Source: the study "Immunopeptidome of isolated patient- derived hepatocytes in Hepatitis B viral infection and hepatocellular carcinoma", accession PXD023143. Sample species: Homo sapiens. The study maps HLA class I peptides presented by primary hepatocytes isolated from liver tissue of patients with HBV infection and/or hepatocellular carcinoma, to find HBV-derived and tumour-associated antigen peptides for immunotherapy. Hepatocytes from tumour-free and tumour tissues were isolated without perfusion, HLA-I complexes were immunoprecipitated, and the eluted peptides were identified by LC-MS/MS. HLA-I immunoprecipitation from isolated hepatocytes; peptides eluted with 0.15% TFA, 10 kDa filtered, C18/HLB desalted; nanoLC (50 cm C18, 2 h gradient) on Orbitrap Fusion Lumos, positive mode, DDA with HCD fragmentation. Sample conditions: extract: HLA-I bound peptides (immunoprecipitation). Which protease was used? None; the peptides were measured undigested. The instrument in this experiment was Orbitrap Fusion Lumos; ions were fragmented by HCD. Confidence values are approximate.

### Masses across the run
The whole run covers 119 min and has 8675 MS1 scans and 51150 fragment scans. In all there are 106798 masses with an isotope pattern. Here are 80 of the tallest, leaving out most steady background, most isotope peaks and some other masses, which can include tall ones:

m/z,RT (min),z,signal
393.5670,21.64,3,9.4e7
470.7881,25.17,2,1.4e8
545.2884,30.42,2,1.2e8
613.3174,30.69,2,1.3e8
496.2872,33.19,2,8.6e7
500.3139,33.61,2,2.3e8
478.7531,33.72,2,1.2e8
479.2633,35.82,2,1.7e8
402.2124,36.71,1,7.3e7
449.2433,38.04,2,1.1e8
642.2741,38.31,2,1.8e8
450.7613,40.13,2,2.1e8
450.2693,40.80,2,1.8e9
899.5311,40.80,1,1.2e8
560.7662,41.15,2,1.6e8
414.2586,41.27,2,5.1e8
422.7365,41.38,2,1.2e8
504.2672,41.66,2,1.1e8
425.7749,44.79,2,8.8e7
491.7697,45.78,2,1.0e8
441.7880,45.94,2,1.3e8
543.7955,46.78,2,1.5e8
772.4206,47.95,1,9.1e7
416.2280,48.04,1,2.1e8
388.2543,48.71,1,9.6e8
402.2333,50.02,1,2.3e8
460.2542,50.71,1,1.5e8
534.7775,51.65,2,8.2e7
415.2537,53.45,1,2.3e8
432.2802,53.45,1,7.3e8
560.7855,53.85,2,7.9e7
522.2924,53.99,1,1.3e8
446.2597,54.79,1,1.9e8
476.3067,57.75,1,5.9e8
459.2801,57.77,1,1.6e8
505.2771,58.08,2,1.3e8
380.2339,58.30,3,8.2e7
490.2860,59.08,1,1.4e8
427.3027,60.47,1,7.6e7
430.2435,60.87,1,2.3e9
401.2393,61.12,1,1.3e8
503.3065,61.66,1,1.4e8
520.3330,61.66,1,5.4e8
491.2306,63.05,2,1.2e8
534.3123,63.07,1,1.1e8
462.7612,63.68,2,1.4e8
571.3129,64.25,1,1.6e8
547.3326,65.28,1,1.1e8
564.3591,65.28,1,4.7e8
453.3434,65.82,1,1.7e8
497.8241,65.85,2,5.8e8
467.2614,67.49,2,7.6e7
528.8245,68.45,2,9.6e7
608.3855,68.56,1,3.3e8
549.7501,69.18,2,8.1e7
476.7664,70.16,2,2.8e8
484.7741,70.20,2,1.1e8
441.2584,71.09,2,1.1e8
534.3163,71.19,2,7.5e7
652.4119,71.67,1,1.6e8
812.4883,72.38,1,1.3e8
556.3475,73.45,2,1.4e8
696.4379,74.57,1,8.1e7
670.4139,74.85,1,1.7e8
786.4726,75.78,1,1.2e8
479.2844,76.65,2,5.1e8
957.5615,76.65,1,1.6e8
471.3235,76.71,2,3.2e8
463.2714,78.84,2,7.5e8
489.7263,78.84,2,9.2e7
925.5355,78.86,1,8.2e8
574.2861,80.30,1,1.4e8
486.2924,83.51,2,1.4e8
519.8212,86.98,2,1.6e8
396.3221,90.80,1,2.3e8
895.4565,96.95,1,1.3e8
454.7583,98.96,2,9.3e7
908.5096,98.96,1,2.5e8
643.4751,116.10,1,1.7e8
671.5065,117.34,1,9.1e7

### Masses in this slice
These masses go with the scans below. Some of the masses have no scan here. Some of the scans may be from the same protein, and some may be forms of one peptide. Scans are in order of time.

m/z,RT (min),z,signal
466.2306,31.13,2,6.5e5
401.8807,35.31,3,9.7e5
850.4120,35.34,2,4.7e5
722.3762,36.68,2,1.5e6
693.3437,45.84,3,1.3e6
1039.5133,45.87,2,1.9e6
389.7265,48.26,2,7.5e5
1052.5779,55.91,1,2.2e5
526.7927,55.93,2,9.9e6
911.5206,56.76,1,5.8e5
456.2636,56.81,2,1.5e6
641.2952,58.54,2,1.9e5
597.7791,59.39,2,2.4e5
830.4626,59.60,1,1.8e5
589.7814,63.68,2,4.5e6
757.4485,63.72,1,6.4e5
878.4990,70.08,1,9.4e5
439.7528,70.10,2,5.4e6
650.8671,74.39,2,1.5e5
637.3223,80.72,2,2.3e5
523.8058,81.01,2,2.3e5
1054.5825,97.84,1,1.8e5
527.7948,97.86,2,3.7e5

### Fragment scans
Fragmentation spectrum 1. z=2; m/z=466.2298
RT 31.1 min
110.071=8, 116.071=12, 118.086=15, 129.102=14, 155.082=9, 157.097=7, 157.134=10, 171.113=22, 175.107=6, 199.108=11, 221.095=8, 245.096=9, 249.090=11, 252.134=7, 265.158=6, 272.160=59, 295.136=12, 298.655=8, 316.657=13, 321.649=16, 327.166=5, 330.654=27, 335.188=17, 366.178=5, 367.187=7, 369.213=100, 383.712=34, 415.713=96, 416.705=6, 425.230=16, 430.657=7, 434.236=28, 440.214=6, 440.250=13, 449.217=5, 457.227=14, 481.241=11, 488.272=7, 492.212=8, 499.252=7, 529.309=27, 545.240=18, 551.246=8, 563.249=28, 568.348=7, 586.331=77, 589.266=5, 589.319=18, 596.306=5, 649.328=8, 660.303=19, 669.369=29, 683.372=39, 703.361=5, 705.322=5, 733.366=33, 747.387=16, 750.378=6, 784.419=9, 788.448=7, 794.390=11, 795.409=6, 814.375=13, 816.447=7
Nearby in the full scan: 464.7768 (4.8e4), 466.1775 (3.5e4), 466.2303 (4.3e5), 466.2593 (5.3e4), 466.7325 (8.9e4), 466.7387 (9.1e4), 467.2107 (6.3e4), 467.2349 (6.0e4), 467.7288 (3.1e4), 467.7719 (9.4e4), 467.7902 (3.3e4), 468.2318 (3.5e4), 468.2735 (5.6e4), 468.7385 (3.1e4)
Marked peaks:
* 118.086 = y1
* 175.107 = y2
* 272.160 = y3
* 369.213 = y4
* 440.250 = y5
* 568.348 = y6
* 683.372 = y7
* 784.419 = y8
* 249.090 = b2
* 492.212 = b4
* 563.249 = b5
* 660.303 = b6
* 330.654 = b6^2+
* 814.375 = b8
* 157.097 = y2-H2O
* 383.712 = y8-H2O^2+
* 499.252 = b5-CH4SO
* 545.240 = b5-H2O
* 596.306 = b6-CH4SO
* 321.649 = b6-H2O^2+
* 750.378 = b8-CH4SO
* 221.095 = a2
* 457.227 = p-H2O^2+
* 155.082 = int PG
* 252.134 = int PPG
Possible sequences: {"M(ox)TDKAPPGV": 0.99}
From: Calcium/calmodulin-dependent protein kinase II inhibitor 1 (CAMK2N1, Q7Z7J9)

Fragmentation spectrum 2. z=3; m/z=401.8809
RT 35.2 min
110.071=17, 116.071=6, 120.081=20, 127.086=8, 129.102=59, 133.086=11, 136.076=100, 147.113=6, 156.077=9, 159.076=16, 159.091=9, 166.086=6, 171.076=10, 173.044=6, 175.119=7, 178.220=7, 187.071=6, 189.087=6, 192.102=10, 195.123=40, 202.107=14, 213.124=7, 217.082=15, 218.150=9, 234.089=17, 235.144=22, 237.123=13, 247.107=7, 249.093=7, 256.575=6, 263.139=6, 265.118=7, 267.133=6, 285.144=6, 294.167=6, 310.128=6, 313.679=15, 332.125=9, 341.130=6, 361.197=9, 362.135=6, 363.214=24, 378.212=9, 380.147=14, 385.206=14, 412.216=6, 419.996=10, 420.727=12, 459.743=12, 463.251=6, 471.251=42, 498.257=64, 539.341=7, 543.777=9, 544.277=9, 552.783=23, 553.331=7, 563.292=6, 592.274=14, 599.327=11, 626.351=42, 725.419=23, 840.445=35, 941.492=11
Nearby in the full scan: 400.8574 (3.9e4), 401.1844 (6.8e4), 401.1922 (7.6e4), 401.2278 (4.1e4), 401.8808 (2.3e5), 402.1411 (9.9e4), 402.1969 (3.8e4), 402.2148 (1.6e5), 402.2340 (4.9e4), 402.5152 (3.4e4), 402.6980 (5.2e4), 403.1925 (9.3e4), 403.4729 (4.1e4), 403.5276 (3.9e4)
Marked peaks:
* 361.197 = y2
* 498.257 = y3
* 626.351 = y4
* 313.679 = y4^2+
* 725.419 = y5
* 363.214 = y5^2+
* 840.445 = y6
* 420.727 = y6^2+
* 941.492 = y7
* 471.251 = y7^2+
* 552.783 = y8^2+
* 263.139 = b2
* 412.216 = y6-NH3^2+
* 543.777 = y8-H2O^2+
* 235.144 = a2
* 189.087 = int TD-CO
* 217.082 = int TD
* 237.123 = int YT-CO
* 247.107 = int YT-H2O
* 265.118 = int YT
* 294.167 = int HR
* 362.135 = int YTD-H2O
* 380.147 = int YTD
* 110.071 = immonium H
* 136.076 = immonium Y
* 159.091 = immonium W
* 544.277 = y8-H2O^2+ isotope
Possible sequences: {"VYTDVKHRW": 0.99}
From: Deoxyribonuclease gamma (DNASE1L3, Q13609)

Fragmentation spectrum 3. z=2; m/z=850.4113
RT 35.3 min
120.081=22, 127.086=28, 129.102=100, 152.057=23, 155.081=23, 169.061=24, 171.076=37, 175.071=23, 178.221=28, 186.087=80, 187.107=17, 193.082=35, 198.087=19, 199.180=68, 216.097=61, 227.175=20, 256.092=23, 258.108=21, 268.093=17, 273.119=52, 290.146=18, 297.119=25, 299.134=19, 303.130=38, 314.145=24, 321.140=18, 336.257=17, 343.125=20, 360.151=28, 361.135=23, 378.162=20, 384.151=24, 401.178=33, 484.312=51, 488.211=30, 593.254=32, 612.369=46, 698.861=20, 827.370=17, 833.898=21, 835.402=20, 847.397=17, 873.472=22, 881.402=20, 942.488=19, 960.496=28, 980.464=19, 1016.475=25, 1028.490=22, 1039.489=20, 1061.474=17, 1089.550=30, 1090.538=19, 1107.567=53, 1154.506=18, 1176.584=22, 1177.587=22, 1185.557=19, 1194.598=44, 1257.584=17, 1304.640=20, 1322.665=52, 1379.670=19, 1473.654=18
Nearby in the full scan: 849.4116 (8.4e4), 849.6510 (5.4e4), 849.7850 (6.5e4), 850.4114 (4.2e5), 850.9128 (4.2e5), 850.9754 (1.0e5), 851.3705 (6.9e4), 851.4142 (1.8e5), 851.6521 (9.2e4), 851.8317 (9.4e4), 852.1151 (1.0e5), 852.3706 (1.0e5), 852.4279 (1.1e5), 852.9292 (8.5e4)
Marked peaks:
* 193.082 = y2
* 321.140 = y3
* 378.162 = y4
* 593.254 = y6
* 1473.654 = y14
* 227.175 = b2
* 484.312 = b4
* 612.369 = b5
* 873.472 = b8
* 960.496 = b9
* 1107.567 = b10
* 1194.598 = b11
* 1322.665 = b12
* 1379.670 = b13
* 175.071 = y2-H2O
* 303.130 = y3-H2O
* 360.151 = y4-H2O
* 361.135 = y4-NH3
* 488.211 = y5-H2O
* 942.488 = b9-H2O
* 1089.550 = b10-H2O
* 1090.538 = b10-NH3
* 1176.584 = b11-H2O
* 1177.587 = b11-NH3
* 1304.640 = b12-H2O
* 199.180 = a2
* 186.087 = int QG
* 198.087 = int QS-H2O
* 216.097 = int QS
* 258.108 = int EQ
* 273.119 = int SQG
* 314.145 = int QGQ
* 401.178 = int SQGQ
* 120.081 = immonium F
Possible sequences: {"ILKEQSSSSFSQGQSS": 0.99}
From: Keratin, type I cytoskeletal 16 (KRT16, P08779) (or a close relative), a common contaminant

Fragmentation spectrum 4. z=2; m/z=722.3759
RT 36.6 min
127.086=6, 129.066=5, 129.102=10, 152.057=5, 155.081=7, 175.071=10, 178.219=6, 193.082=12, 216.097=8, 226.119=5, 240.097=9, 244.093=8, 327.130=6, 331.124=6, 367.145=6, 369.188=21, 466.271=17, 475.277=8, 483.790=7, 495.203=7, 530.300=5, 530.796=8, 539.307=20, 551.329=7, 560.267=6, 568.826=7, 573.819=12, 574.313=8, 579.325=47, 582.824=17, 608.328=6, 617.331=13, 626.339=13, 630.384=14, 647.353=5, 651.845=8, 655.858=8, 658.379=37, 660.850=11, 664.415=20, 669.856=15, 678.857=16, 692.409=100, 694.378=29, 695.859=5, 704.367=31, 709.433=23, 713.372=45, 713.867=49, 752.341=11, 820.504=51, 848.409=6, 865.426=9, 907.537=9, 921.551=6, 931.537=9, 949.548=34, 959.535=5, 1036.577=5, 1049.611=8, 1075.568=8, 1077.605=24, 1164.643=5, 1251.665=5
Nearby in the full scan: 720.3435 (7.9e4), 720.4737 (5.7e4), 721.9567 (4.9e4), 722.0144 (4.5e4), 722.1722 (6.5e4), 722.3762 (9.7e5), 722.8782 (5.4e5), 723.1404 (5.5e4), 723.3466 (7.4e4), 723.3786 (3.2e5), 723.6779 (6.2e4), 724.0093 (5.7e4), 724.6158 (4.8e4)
Marked peaks:
* 193.082 = y2
* 367.145 = y4
* 495.203 = y5
* 752.341 = y7
* 865.426 = y8
* 1075.568 = y10
* 369.188 = b3
* 579.325 = b5
* 692.409 = b6
* 820.504 = b7
* 949.548 = b8
* 475.277 = b8^2+
* 1077.605 = b9
* 539.307 = b9^2+
* 1164.643 = b10
* 582.824 = b10^2+
* 1251.665 = b11
* 626.339 = b11^2+
* 669.856 = b12^2+
* 175.071 = y2-H2O
* 931.537 = b8-H2O
* 466.271 = b8-H2O^2+
* 530.300 = b9-H2O^2+
* 530.796 = b9-NH3^2+
* 573.819 = b10-H2O^2+
* 574.313 = b10-NH3^2+
* 617.331 = b11-H2O^2+
* 660.850 = b12-H2O^2+
* 551.329 = a5
* 664.415 = a6
* 921.551 = a8
* 1049.611 = a9
* 713.372 = p-H2O^2+
* 713.867 = p-NH3^2+
* 216.097 = int QS
Possible sequences: {"(pyro)-QTRPILKEQSSSS": 0.99}
From: Keratin, type I cytoskeletal 16 (KRT16, P08779) (or a close relative), a common contaminant

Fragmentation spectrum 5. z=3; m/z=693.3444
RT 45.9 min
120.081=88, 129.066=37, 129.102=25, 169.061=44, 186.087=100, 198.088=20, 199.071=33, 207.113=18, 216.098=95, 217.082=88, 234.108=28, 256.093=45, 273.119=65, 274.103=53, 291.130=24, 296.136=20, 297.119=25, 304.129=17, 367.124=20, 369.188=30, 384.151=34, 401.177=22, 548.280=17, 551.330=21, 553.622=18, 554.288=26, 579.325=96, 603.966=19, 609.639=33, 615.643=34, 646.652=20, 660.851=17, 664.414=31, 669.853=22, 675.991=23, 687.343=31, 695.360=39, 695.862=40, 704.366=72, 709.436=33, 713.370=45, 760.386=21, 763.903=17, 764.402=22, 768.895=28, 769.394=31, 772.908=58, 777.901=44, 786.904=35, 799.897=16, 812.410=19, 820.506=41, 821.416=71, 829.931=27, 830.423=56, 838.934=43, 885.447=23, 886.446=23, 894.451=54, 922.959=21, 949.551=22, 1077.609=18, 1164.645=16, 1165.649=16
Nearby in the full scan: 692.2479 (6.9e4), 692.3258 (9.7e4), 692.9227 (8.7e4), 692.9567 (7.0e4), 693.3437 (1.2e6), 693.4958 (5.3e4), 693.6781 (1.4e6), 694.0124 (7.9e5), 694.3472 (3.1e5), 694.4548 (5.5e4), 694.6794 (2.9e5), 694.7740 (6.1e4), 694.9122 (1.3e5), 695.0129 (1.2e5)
Against scan 4, the neutral mass is about 634.27 Da heavier. The peaks in common include that scan's b3, b5, b7, b8, b9, b10 and b12^2+.
Marked peaks:
* 234.108 = y2
* 291.130 = y3
* 369.188 = b3
* 579.325 = b5
* 820.506 = b7
* 949.551 = b8
* 1077.609 = b9
* 1164.645 = b10
* 669.853 = b12^2+
* 713.370 = b13^2+
* 786.904 = b14^2+
* 830.423 = b15^2+
* 894.451 = b16^2+
* 922.959 = b17^2+
* 216.098 = y2-H2O
* 217.082 = y2-NH3
* 273.119 = y3-H2O
* 274.103 = y3-NH3
* 401.177 = y4-H2O
* 660.851 = b12-H2O^2+
* 704.366 = b13-H2O^2+
* 777.901 = b14-H2O^2+
* 821.416 = b15-H2O^2+
* 885.447 = b16-H2O^2+
* 551.330 = a5
* 687.343 = p-H2O^3+
* 186.087 = int QG
* 120.081 = immonium F
* 1165.649 = b10 isotope
Possible sequences: {"(pyro)-QTRPILKEQSSSSFSQGQS": 0.99}
From: Keratin, type I cytoskeletal 16 (KRT16, P08779) (or a close relative), a common contaminant

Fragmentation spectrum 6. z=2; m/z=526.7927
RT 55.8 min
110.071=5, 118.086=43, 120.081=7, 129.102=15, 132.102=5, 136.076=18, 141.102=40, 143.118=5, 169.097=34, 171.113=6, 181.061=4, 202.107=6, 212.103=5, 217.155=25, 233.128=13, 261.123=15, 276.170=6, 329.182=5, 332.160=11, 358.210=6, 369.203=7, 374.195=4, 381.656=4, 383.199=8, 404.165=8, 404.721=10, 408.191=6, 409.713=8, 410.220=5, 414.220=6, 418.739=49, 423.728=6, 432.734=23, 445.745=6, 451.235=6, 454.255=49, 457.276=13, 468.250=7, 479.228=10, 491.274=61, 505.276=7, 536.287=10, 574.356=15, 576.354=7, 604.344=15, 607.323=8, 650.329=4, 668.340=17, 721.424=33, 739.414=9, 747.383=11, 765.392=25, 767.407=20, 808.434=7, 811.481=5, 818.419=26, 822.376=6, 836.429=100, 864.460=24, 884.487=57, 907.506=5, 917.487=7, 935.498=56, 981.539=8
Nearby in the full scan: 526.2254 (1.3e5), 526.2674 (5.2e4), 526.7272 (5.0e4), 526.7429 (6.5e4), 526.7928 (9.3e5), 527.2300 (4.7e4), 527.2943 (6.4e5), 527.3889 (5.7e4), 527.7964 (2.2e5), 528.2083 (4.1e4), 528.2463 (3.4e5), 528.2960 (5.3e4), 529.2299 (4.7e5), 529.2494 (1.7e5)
Marked peaks:
* 118.086 = y1
* 217.155 = y2
* 574.356 = y6
* 721.424 = y7
* 884.487 = y8
* 981.539 = y9
* 491.274 = y9^2+
* 169.097 = b2
* 332.160 = b3
* 479.228 = b4
* 607.323 = b5
* 765.392 = b7
* 383.199 = b7^2+
* 836.429 = b8
* 935.498 = b9
* 468.250 = b9^2+
* 747.383 = b7-H2O
* 374.195 = b7-H2O^2+
* 818.419 = b8-H2O
* 409.713 = b8-H2O^2+
* 917.487 = b9-H2O
* 141.102 = a2
* 451.235 = a4
* 808.434 = a8
* 907.506 = a9
* 143.118 = int AV-CO
* 171.113 = int AV
* 233.128 = int PY-CO
* 261.123 = int PY
* 276.170 = int FK
* 329.182 = int GTAV
* 358.210 = int KGTA
* 408.191 = int PYF
* 536.287 = int PYFK
* 120.081 = immonium F
* 136.076 = immonium Y
Possible sequences: {"APYFKGTAVV": 0.99}
From: Thioredoxin-dependent peroxide reductase, mitochondrial (PRDX3, P30048)

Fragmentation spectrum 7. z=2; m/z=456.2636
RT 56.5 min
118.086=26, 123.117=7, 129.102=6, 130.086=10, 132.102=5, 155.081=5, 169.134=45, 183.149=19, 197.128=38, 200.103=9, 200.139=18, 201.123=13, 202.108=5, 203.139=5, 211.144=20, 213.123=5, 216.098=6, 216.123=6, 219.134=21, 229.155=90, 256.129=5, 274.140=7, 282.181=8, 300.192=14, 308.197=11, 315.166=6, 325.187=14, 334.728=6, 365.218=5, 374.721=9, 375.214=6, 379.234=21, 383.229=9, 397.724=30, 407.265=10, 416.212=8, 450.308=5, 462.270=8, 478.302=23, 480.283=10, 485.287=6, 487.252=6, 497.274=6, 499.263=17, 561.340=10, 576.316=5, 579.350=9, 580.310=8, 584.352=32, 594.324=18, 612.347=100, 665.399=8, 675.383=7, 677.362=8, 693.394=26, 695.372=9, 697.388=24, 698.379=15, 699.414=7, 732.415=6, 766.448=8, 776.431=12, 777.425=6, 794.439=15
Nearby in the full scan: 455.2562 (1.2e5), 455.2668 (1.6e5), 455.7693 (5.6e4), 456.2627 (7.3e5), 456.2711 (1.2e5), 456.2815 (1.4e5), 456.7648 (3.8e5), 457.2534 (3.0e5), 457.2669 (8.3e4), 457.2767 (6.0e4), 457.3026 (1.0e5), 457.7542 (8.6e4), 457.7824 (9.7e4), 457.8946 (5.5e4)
Marked peaks:
* 118.086 = y1
* 219.134 = y2
* 197.128 = b2
* 407.265 = b4
* 478.302 = b5
* 579.350 = b6
* 693.394 = b7
* 794.439 = b8
* 201.123 = y2-H2O
* 315.166 = y3-H2O
* 416.212 = y4-H2O
* 487.252 = y5-H2O
* 697.388 = y7-H2O
* 698.379 = y7-NH3
* 561.340 = b6-H2O
* 675.383 = b7-H2O
* 776.431 = b8-H2O
* 169.134 = a2
* 450.308 = a5
* 665.399 = a7
* 766.448 = a8
* 282.181 = int PLA
* 308.197 = int PPL
* 379.234 = int PPLA
* 383.229 = int PLAT
* 480.283 = int PPLAT
* 497.274 = int PLATN
* 594.324 = int PPLATN
Possible sequences: {"VPPLATNTV": 0.95}
From: Histone deacetylase complex subunit SAP130 (SAP130, Q9H0E3)

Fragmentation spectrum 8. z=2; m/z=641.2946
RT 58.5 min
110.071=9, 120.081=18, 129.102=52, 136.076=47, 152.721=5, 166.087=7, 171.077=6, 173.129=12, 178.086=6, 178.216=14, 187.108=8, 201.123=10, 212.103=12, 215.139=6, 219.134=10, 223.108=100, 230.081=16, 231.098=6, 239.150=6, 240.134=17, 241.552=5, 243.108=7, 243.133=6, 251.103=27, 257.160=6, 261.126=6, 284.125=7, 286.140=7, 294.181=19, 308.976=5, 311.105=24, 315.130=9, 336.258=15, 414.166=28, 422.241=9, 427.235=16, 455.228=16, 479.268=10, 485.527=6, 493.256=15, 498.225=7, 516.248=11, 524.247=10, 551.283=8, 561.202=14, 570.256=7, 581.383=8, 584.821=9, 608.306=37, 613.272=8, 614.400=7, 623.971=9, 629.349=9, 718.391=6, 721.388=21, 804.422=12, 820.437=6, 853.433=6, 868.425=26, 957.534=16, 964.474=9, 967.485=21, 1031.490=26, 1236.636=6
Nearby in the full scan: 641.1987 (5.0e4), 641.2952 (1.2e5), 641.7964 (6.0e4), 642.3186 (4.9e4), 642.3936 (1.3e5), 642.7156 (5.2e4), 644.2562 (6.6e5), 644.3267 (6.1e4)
Marked peaks:
* 166.087 = y1
* 294.181 = y2
* 422.241 = y3
* 551.283 = y4
* 608.306 = y5
* 721.388 = y6
* 868.425 = y7
* 1031.490 = y8
* 516.248 = y8^2+
* 251.103 = b2
* 414.166 = b3
* 561.202 = b4
* 804.422 = y7-CH4SO
* 967.485 = y8-CH4SO
* 223.108 = a2
* 257.160 = int QK
* 261.126 = int M(ox)I
* 311.105 = int YM(ox)
* 315.130 = int GEQ
* 120.081 = immonium F
* 136.076 = immonium Y
Possible sequences: {"SYYM(ox)IGEQKF": 0.99}
From: Nicotinamide N-methyltransferase (NNMT, P40261)

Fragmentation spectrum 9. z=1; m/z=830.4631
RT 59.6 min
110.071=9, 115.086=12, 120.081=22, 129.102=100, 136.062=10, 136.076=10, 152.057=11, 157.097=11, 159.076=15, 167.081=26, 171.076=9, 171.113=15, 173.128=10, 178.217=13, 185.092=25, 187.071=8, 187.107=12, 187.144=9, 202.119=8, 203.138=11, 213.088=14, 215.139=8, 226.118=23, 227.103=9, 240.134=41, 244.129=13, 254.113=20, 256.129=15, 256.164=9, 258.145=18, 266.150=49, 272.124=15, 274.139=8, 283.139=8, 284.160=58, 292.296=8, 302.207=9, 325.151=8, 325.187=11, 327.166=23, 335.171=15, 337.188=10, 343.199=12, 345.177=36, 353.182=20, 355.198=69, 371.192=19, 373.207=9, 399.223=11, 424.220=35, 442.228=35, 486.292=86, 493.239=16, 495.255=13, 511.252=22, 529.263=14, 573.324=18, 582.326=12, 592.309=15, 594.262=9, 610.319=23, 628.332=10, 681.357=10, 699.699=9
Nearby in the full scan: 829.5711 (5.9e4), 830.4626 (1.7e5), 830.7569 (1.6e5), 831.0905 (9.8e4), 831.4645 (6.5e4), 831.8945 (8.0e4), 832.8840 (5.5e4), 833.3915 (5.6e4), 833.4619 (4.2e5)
Marked peaks:
* 203.138 = y2
* 302.207 = y3
* 486.292 = y5
* 573.324 = y6
* 159.076 = b2
* 258.145 = b3
* 345.177 = b4
* 442.228 = b5
* 529.263 = b6
* 628.332 = b7
* 327.166 = b4-H2O
* 424.220 = b5-H2O
* 511.252 = b6-H2O
* 610.319 = b7-H2O
* 681.357 = b8-H2O
* 254.113 = int SPS-H2O
* 256.129 = int SVS-H2O
* 266.150 = int VSP-H2O
* 272.124 = int SPS
* 274.139 = int SVS
* 284.160 = int VSP
* 355.198 = int PSVA
* 371.192 = int SVSP
Possible sequences: {"ASVSPSVAL": 0.99}
From: Polyhomeotic-like protein 2 (PHC2, Q8IXK0)

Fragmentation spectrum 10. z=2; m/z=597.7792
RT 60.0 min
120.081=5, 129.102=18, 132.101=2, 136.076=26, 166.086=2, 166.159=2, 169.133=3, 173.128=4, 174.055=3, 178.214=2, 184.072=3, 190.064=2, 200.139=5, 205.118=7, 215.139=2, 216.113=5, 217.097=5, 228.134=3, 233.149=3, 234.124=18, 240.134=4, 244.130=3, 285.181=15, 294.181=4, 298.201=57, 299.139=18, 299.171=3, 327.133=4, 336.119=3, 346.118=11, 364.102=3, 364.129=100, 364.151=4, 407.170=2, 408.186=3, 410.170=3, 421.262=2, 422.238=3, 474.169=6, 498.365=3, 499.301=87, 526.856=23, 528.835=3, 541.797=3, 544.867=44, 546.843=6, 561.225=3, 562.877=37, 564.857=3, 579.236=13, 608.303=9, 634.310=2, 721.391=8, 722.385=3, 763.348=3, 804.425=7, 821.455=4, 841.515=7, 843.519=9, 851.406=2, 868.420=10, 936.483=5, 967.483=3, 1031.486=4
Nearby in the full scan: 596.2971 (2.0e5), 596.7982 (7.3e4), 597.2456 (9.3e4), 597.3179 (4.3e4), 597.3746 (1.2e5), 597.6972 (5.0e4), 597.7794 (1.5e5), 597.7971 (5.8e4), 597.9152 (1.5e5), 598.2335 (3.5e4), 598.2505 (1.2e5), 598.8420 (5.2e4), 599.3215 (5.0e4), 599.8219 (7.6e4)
Relative to scan 8, this peptide measures about 87.03 Da lighter. Shared peaks include scan 8's y1, y2, y3, y5, y6, y7 and y8. Moved by the same mass: that scan's b3 to 327.133 (b2 here), b4 to 474.169 (b3 here).
Marked peaks:
* 166.086 = y1
* 294.181 = y2
* 422.238 = y3
* 608.303 = y5
* 721.391 = y6
* 868.420 = y7
* 1031.486 = y8
* 327.133 = b2
* 474.169 = b3
* 804.425 = y7-CH4SO
* 967.483 = y8-CH4SO
* 410.170 = b3-CH4SO
* 299.139 = a2
* 120.081 = immonium F
* 136.076 = immonium Y
Possible sequences: {"YYM(ox)IGEQKF": 0.99}
From: Nicotinamide N-methyltransferase (NNMT, P40261)

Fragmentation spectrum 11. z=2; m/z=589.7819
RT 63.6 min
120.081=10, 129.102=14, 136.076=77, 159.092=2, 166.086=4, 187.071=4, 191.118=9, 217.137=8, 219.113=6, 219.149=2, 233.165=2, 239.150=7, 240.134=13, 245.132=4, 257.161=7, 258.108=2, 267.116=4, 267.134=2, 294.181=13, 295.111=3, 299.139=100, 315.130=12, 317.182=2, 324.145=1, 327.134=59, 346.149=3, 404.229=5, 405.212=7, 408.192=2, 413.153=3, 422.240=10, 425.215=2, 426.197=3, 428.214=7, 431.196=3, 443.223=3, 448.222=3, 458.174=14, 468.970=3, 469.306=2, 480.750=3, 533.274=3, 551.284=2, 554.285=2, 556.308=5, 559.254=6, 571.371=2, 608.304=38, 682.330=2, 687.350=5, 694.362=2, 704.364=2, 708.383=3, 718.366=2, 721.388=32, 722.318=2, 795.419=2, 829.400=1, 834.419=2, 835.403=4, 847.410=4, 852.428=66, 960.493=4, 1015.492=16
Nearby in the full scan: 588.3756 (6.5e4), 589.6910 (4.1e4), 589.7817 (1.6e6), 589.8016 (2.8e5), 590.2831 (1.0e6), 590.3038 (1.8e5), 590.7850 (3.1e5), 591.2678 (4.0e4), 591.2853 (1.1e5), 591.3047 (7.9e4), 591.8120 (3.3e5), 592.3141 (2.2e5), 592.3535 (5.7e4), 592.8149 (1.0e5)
Compared with scan 10, the neutral mass is about 15.99 Da lighter. Shared peaks include that scan's b2, y1, y2, y3, y5 and y6. Shifted by that mass: that scan's b3 to 458.174, y7 to 852.428, y8 to 1015.492.
Marked peaks:
* 166.086 = y1
* 294.181 = y2
* 422.240 = y3
* 551.284 = y4
* 608.304 = y5
* 721.388 = y6
* 852.428 = y7
* 1015.492 = y8
* 327.134 = b2
* 458.174 = b3
* 404.229 = y3-H2O
* 405.212 = y3-NH3
* 533.274 = y4-H2O
* 704.364 = y6-NH3
* 834.419 = y7-H2O
* 835.403 = y7-NH3
* 299.139 = a2
* 187.071 = int GE
* 217.137 = int MI-CO
* 245.132 = int MI
* 257.161 = int QK
* 258.108 = int EQ
* 267.116 = int YM-CO
* 295.111 = int YM
* 315.130 = int GEQ
* 408.192 = int YMI
* 428.214 = int IGEQ
* 431.196 = int MIGE
* 443.223 = int GEQK
* 120.081 = immonium F
* 136.076 = immonium Y
Possible sequences: {"YYMIGEQKF": 0.99}
From: Nicotinamide N-methyltransferase (NNMT, P40261)

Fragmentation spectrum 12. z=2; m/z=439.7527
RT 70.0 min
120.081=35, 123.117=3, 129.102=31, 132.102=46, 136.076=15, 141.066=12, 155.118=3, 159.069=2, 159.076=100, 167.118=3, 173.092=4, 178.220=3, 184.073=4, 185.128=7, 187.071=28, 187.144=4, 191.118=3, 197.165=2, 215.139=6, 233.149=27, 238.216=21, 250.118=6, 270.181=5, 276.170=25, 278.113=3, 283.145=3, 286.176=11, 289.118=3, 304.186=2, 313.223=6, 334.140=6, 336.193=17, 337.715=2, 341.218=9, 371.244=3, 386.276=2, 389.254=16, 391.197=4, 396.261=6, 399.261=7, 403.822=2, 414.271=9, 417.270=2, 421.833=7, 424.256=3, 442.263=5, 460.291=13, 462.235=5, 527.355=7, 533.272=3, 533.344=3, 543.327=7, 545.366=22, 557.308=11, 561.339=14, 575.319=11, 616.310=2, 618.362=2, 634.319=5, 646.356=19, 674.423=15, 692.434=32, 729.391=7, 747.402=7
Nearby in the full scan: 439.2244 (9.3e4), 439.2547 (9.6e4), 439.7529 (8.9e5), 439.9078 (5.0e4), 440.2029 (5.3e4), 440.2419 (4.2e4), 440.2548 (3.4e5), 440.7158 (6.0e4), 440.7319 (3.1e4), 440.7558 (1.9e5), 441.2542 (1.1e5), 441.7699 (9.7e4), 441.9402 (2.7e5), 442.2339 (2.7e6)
Marked peaks:
* 132.102 = y1
* 233.149 = y2
* 304.186 = y3
* 417.270 = y4
* 545.366 = y5
* 692.434 = y6
* 187.071 = b2
* 334.140 = b3
* 462.235 = b4
* 575.319 = b5
* 646.356 = b6
* 747.402 = b7
* 215.139 = y2-H2O
* 286.176 = y3-H2O
* 399.261 = y4-H2O
* 527.355 = y5-H2O
* 674.423 = y6-H2O
* 337.715 = y6-H2O^2+
* 557.308 = b5-H2O
* 729.391 = b7-H2O
* 159.076 = a2
* 618.362 = a6
* 173.092 = int AT
* 185.128 = int IA
* 276.170 = int FK
* 313.223 = int KIA
* 389.254 = int FKI
* 414.271 = int KIAT
* 460.291 = int AFKI
* 120.081 = immonium F
Possible sequences: {"DAFKIATL": 0.99}
From: Zinc finger SWIM domain-containing protein 6 (ZSWIM6, Q9HCJ5)

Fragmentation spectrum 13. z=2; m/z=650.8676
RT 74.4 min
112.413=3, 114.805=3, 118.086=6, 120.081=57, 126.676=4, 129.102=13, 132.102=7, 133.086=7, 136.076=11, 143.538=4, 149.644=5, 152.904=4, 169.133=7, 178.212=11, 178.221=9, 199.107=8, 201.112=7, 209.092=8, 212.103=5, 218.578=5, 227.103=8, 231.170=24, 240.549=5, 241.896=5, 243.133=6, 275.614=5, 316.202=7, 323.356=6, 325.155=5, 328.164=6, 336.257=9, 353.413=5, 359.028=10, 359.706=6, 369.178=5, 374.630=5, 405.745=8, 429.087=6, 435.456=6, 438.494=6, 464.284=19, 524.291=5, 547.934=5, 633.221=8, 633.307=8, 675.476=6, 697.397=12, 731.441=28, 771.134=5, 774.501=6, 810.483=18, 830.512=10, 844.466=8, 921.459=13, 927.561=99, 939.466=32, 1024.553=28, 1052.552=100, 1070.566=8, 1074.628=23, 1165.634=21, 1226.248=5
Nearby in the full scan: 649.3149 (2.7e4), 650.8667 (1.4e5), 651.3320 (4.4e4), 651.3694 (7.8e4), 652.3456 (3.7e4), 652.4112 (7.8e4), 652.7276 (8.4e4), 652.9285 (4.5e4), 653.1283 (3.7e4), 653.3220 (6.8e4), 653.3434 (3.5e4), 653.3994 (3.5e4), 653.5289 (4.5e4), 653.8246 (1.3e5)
Marked peaks:
* 118.086 = y1
* 231.170 = y2
* 731.441 = y7
* 830.512 = y8
* 927.561 = y9
* 464.284 = y9^2+
* 1074.628 = y10
* 227.103 = b2
* 1070.566 = b10
* 209.092 = b2-H2O
* 939.466 = b9-H2O
* 1052.552 = b10-H2O
* 1165.634 = b11-H2O
* 199.107 = a2
* 120.081 = immonium F
Possible sequences: {"EPFPVGRSSLLV": 0.98}
From: Polyhomeotic-like protein 2 (PHC2, Q8IXK0)

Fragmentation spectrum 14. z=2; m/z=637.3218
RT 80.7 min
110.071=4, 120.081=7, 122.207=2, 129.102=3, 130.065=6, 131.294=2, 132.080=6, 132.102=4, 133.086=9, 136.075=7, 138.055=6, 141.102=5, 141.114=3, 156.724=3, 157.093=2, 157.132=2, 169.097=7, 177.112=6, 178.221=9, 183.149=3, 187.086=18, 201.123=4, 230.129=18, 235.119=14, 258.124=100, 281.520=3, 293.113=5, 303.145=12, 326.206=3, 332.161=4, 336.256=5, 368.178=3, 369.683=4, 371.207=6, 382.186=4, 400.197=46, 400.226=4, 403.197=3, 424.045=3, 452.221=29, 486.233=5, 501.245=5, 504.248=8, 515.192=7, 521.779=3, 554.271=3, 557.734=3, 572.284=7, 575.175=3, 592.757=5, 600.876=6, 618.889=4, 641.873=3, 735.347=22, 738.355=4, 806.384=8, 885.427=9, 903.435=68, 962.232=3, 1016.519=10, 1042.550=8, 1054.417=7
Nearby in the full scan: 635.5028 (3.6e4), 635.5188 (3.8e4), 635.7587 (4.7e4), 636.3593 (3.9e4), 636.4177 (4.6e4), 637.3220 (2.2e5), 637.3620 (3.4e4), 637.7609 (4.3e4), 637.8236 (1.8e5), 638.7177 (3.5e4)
Marked peaks:
* 303.145 = y2
* 400.197 = y3
* 501.245 = y4
* 572.284 = y5
* 735.347 = y6
* 368.178 = y6^2+
* 806.384 = y7
* 903.435 = y8
* 452.221 = y8^2+
* 1016.519 = y9
* 258.124 = b2
* 371.207 = b3
* 382.186 = y3-H2O
* 554.271 = y5-H2O
* 885.427 = y8-H2O
* 230.129 = a2
* 141.102 = int PA-CO
* 169.097 = int PA
* 235.119 = int PH
* 332.161 = int PAY
* 403.197 = int PAYA
* 504.248 = int PAYAT
* 110.071 = immonium H
* 120.081 = immonium F
* 136.075 = immonium Y
Possible sequences: {"AWLPAYATPHF": 0.99}
From: Long-chain fatty acid transport protein 5 (SLC27A5, Q9Y2P5)

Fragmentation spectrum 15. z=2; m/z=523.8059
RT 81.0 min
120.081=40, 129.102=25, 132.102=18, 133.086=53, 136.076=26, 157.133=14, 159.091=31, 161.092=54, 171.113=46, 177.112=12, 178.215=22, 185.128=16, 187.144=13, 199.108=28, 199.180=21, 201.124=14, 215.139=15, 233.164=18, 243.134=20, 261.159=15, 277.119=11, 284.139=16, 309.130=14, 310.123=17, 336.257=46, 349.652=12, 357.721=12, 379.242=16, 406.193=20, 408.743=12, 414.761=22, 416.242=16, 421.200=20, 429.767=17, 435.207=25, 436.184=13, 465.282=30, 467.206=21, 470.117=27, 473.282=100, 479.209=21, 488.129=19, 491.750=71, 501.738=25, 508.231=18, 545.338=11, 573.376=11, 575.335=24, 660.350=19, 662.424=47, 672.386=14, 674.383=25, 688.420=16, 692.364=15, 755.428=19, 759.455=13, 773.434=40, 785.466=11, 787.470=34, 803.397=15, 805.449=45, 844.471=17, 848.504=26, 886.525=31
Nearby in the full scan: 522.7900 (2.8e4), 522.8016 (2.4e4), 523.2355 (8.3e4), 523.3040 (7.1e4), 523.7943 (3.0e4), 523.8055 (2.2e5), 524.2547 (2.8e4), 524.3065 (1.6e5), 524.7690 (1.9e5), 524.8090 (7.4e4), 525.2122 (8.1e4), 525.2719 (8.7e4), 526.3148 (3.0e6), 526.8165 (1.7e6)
Marked peaks:
* 161.092 = y2
* 662.424 = y6
* 848.504 = y7
* 473.282 = y8^2+
* 199.108 = b2
* 660.350 = b5
* 773.434 = b6
* 886.525 = b7
* 416.242 = y7-NH3^2+
* 755.428 = b6-H2O
* 171.113 = a2
* 575.335 = int WFKI
* 672.386 = int PWFKI
* 785.466 = int PWFKII
* 120.081 = immonium F
* 159.091 = immonium W
Possible sequences: {"TPWFKIIAA": 0.99}
From: Isopentenyl-diphosphate Delta-isomerase 1 (IDI1, Q13907)

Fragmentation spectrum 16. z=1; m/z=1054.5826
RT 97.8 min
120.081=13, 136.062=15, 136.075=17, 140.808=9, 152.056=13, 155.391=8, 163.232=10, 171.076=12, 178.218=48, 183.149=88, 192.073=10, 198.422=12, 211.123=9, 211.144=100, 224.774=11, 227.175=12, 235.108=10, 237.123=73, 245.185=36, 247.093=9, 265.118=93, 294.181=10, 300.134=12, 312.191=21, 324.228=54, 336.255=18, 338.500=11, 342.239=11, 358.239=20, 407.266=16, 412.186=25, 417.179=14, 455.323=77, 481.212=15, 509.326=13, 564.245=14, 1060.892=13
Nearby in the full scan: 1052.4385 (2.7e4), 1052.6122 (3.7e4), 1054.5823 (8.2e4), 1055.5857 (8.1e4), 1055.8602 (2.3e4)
Marked peaks:
* 245.185 = y2
* 455.323 = y4
* 265.118 = b2
* 412.186 = b3
* 227.175 = y2-H2O
* 481.212 = b4-H2O
* 237.123 = a2
* 294.181 = int TPL-H2O
* 312.191 = int TPL
* 324.228 = int PLL
* 120.081 = immonium F
* 136.075 = immonium Y
Possible sequences: {"TYFSTPLLL": 0.98}
From: Malate dehydrogenase, mitochondrial (MDH2, P40926)

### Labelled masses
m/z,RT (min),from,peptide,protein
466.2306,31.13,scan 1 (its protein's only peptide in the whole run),M(ox)TDKAPPGV,CAMK2N1 (rests on one peptide)
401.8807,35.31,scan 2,VYTDVKHRW,DNASE1L3
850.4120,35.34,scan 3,ILKEQSSSSFSQGQSS,"KRT16 (or a close relative), a contaminant"
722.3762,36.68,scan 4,(pyro)-QTRPILKEQSSSS,"KRT16 (or a close relative), a contaminant"
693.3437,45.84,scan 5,(pyro)-QTRPILKEQSSSSFSQGQS,"KRT16 (or a close relative), a contaminant"
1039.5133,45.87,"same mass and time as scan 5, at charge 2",(pyro)-QTRPILKEQSSSSFSQGQS,"KRT16 (or a close relative), a contaminant"
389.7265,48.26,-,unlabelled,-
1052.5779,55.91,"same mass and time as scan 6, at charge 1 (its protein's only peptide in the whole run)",APYFKGTAVV,PRDX3 (rests on one peptide)
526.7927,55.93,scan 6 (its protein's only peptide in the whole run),APYFKGTAVV,PRDX3 (rests on one peptide)
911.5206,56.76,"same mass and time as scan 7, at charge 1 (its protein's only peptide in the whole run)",VPPLATNTV,SAP130 (rests on one peptide)
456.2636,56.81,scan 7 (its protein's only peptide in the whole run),VPPLATNTV,SAP130 (rests on one peptide)
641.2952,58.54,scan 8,SYYM(ox)IGEQKF,NNMT
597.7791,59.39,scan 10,YYM(ox)IGEQKF,NNMT
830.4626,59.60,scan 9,ASVSPSVAL,PHC2
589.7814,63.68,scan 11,YYMIGEQKF,NNMT
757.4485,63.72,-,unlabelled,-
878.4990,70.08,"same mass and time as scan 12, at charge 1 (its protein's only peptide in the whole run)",DAFKIATL,ZSWIM6 (rests on one peptide)
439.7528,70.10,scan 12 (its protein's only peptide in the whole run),DAFKIATL,ZSWIM6 (rests on one peptide)
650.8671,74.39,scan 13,EPFPVGRSSLLV,PHC2
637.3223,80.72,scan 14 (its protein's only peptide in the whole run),AWLPAYATPHF,SLC27A5 (rests on one peptide)
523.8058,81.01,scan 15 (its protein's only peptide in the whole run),TPWFKIIAA,IDI1 (rests on one peptide)
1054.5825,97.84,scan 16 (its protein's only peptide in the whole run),TYFSTPLLL,MDH2 (rests on one peptide)
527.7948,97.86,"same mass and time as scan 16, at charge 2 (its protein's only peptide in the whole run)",TYFSTPLLL,MDH2 (rests on one peptide)

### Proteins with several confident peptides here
- Scans 3, 4 and 5: 3 peptides of Keratin, type I cytoskeletal 16 (KRT16, P08779), a common contaminant. These scans cover residues 454-473 of its 473 residues.
- Scans 8, 10 and 11: 2 peptides of Nicotinamide N-methyltransferase (NNMT, P40261). These scans cover residues 202-211 of its 264 residues.
- Scans 9 and 13: 2 peptides of Polyhomeotic-like protein 2 (PHC2, Q8IXK0). These scans cover residues 379-387 and 583-594 of its 858 residues.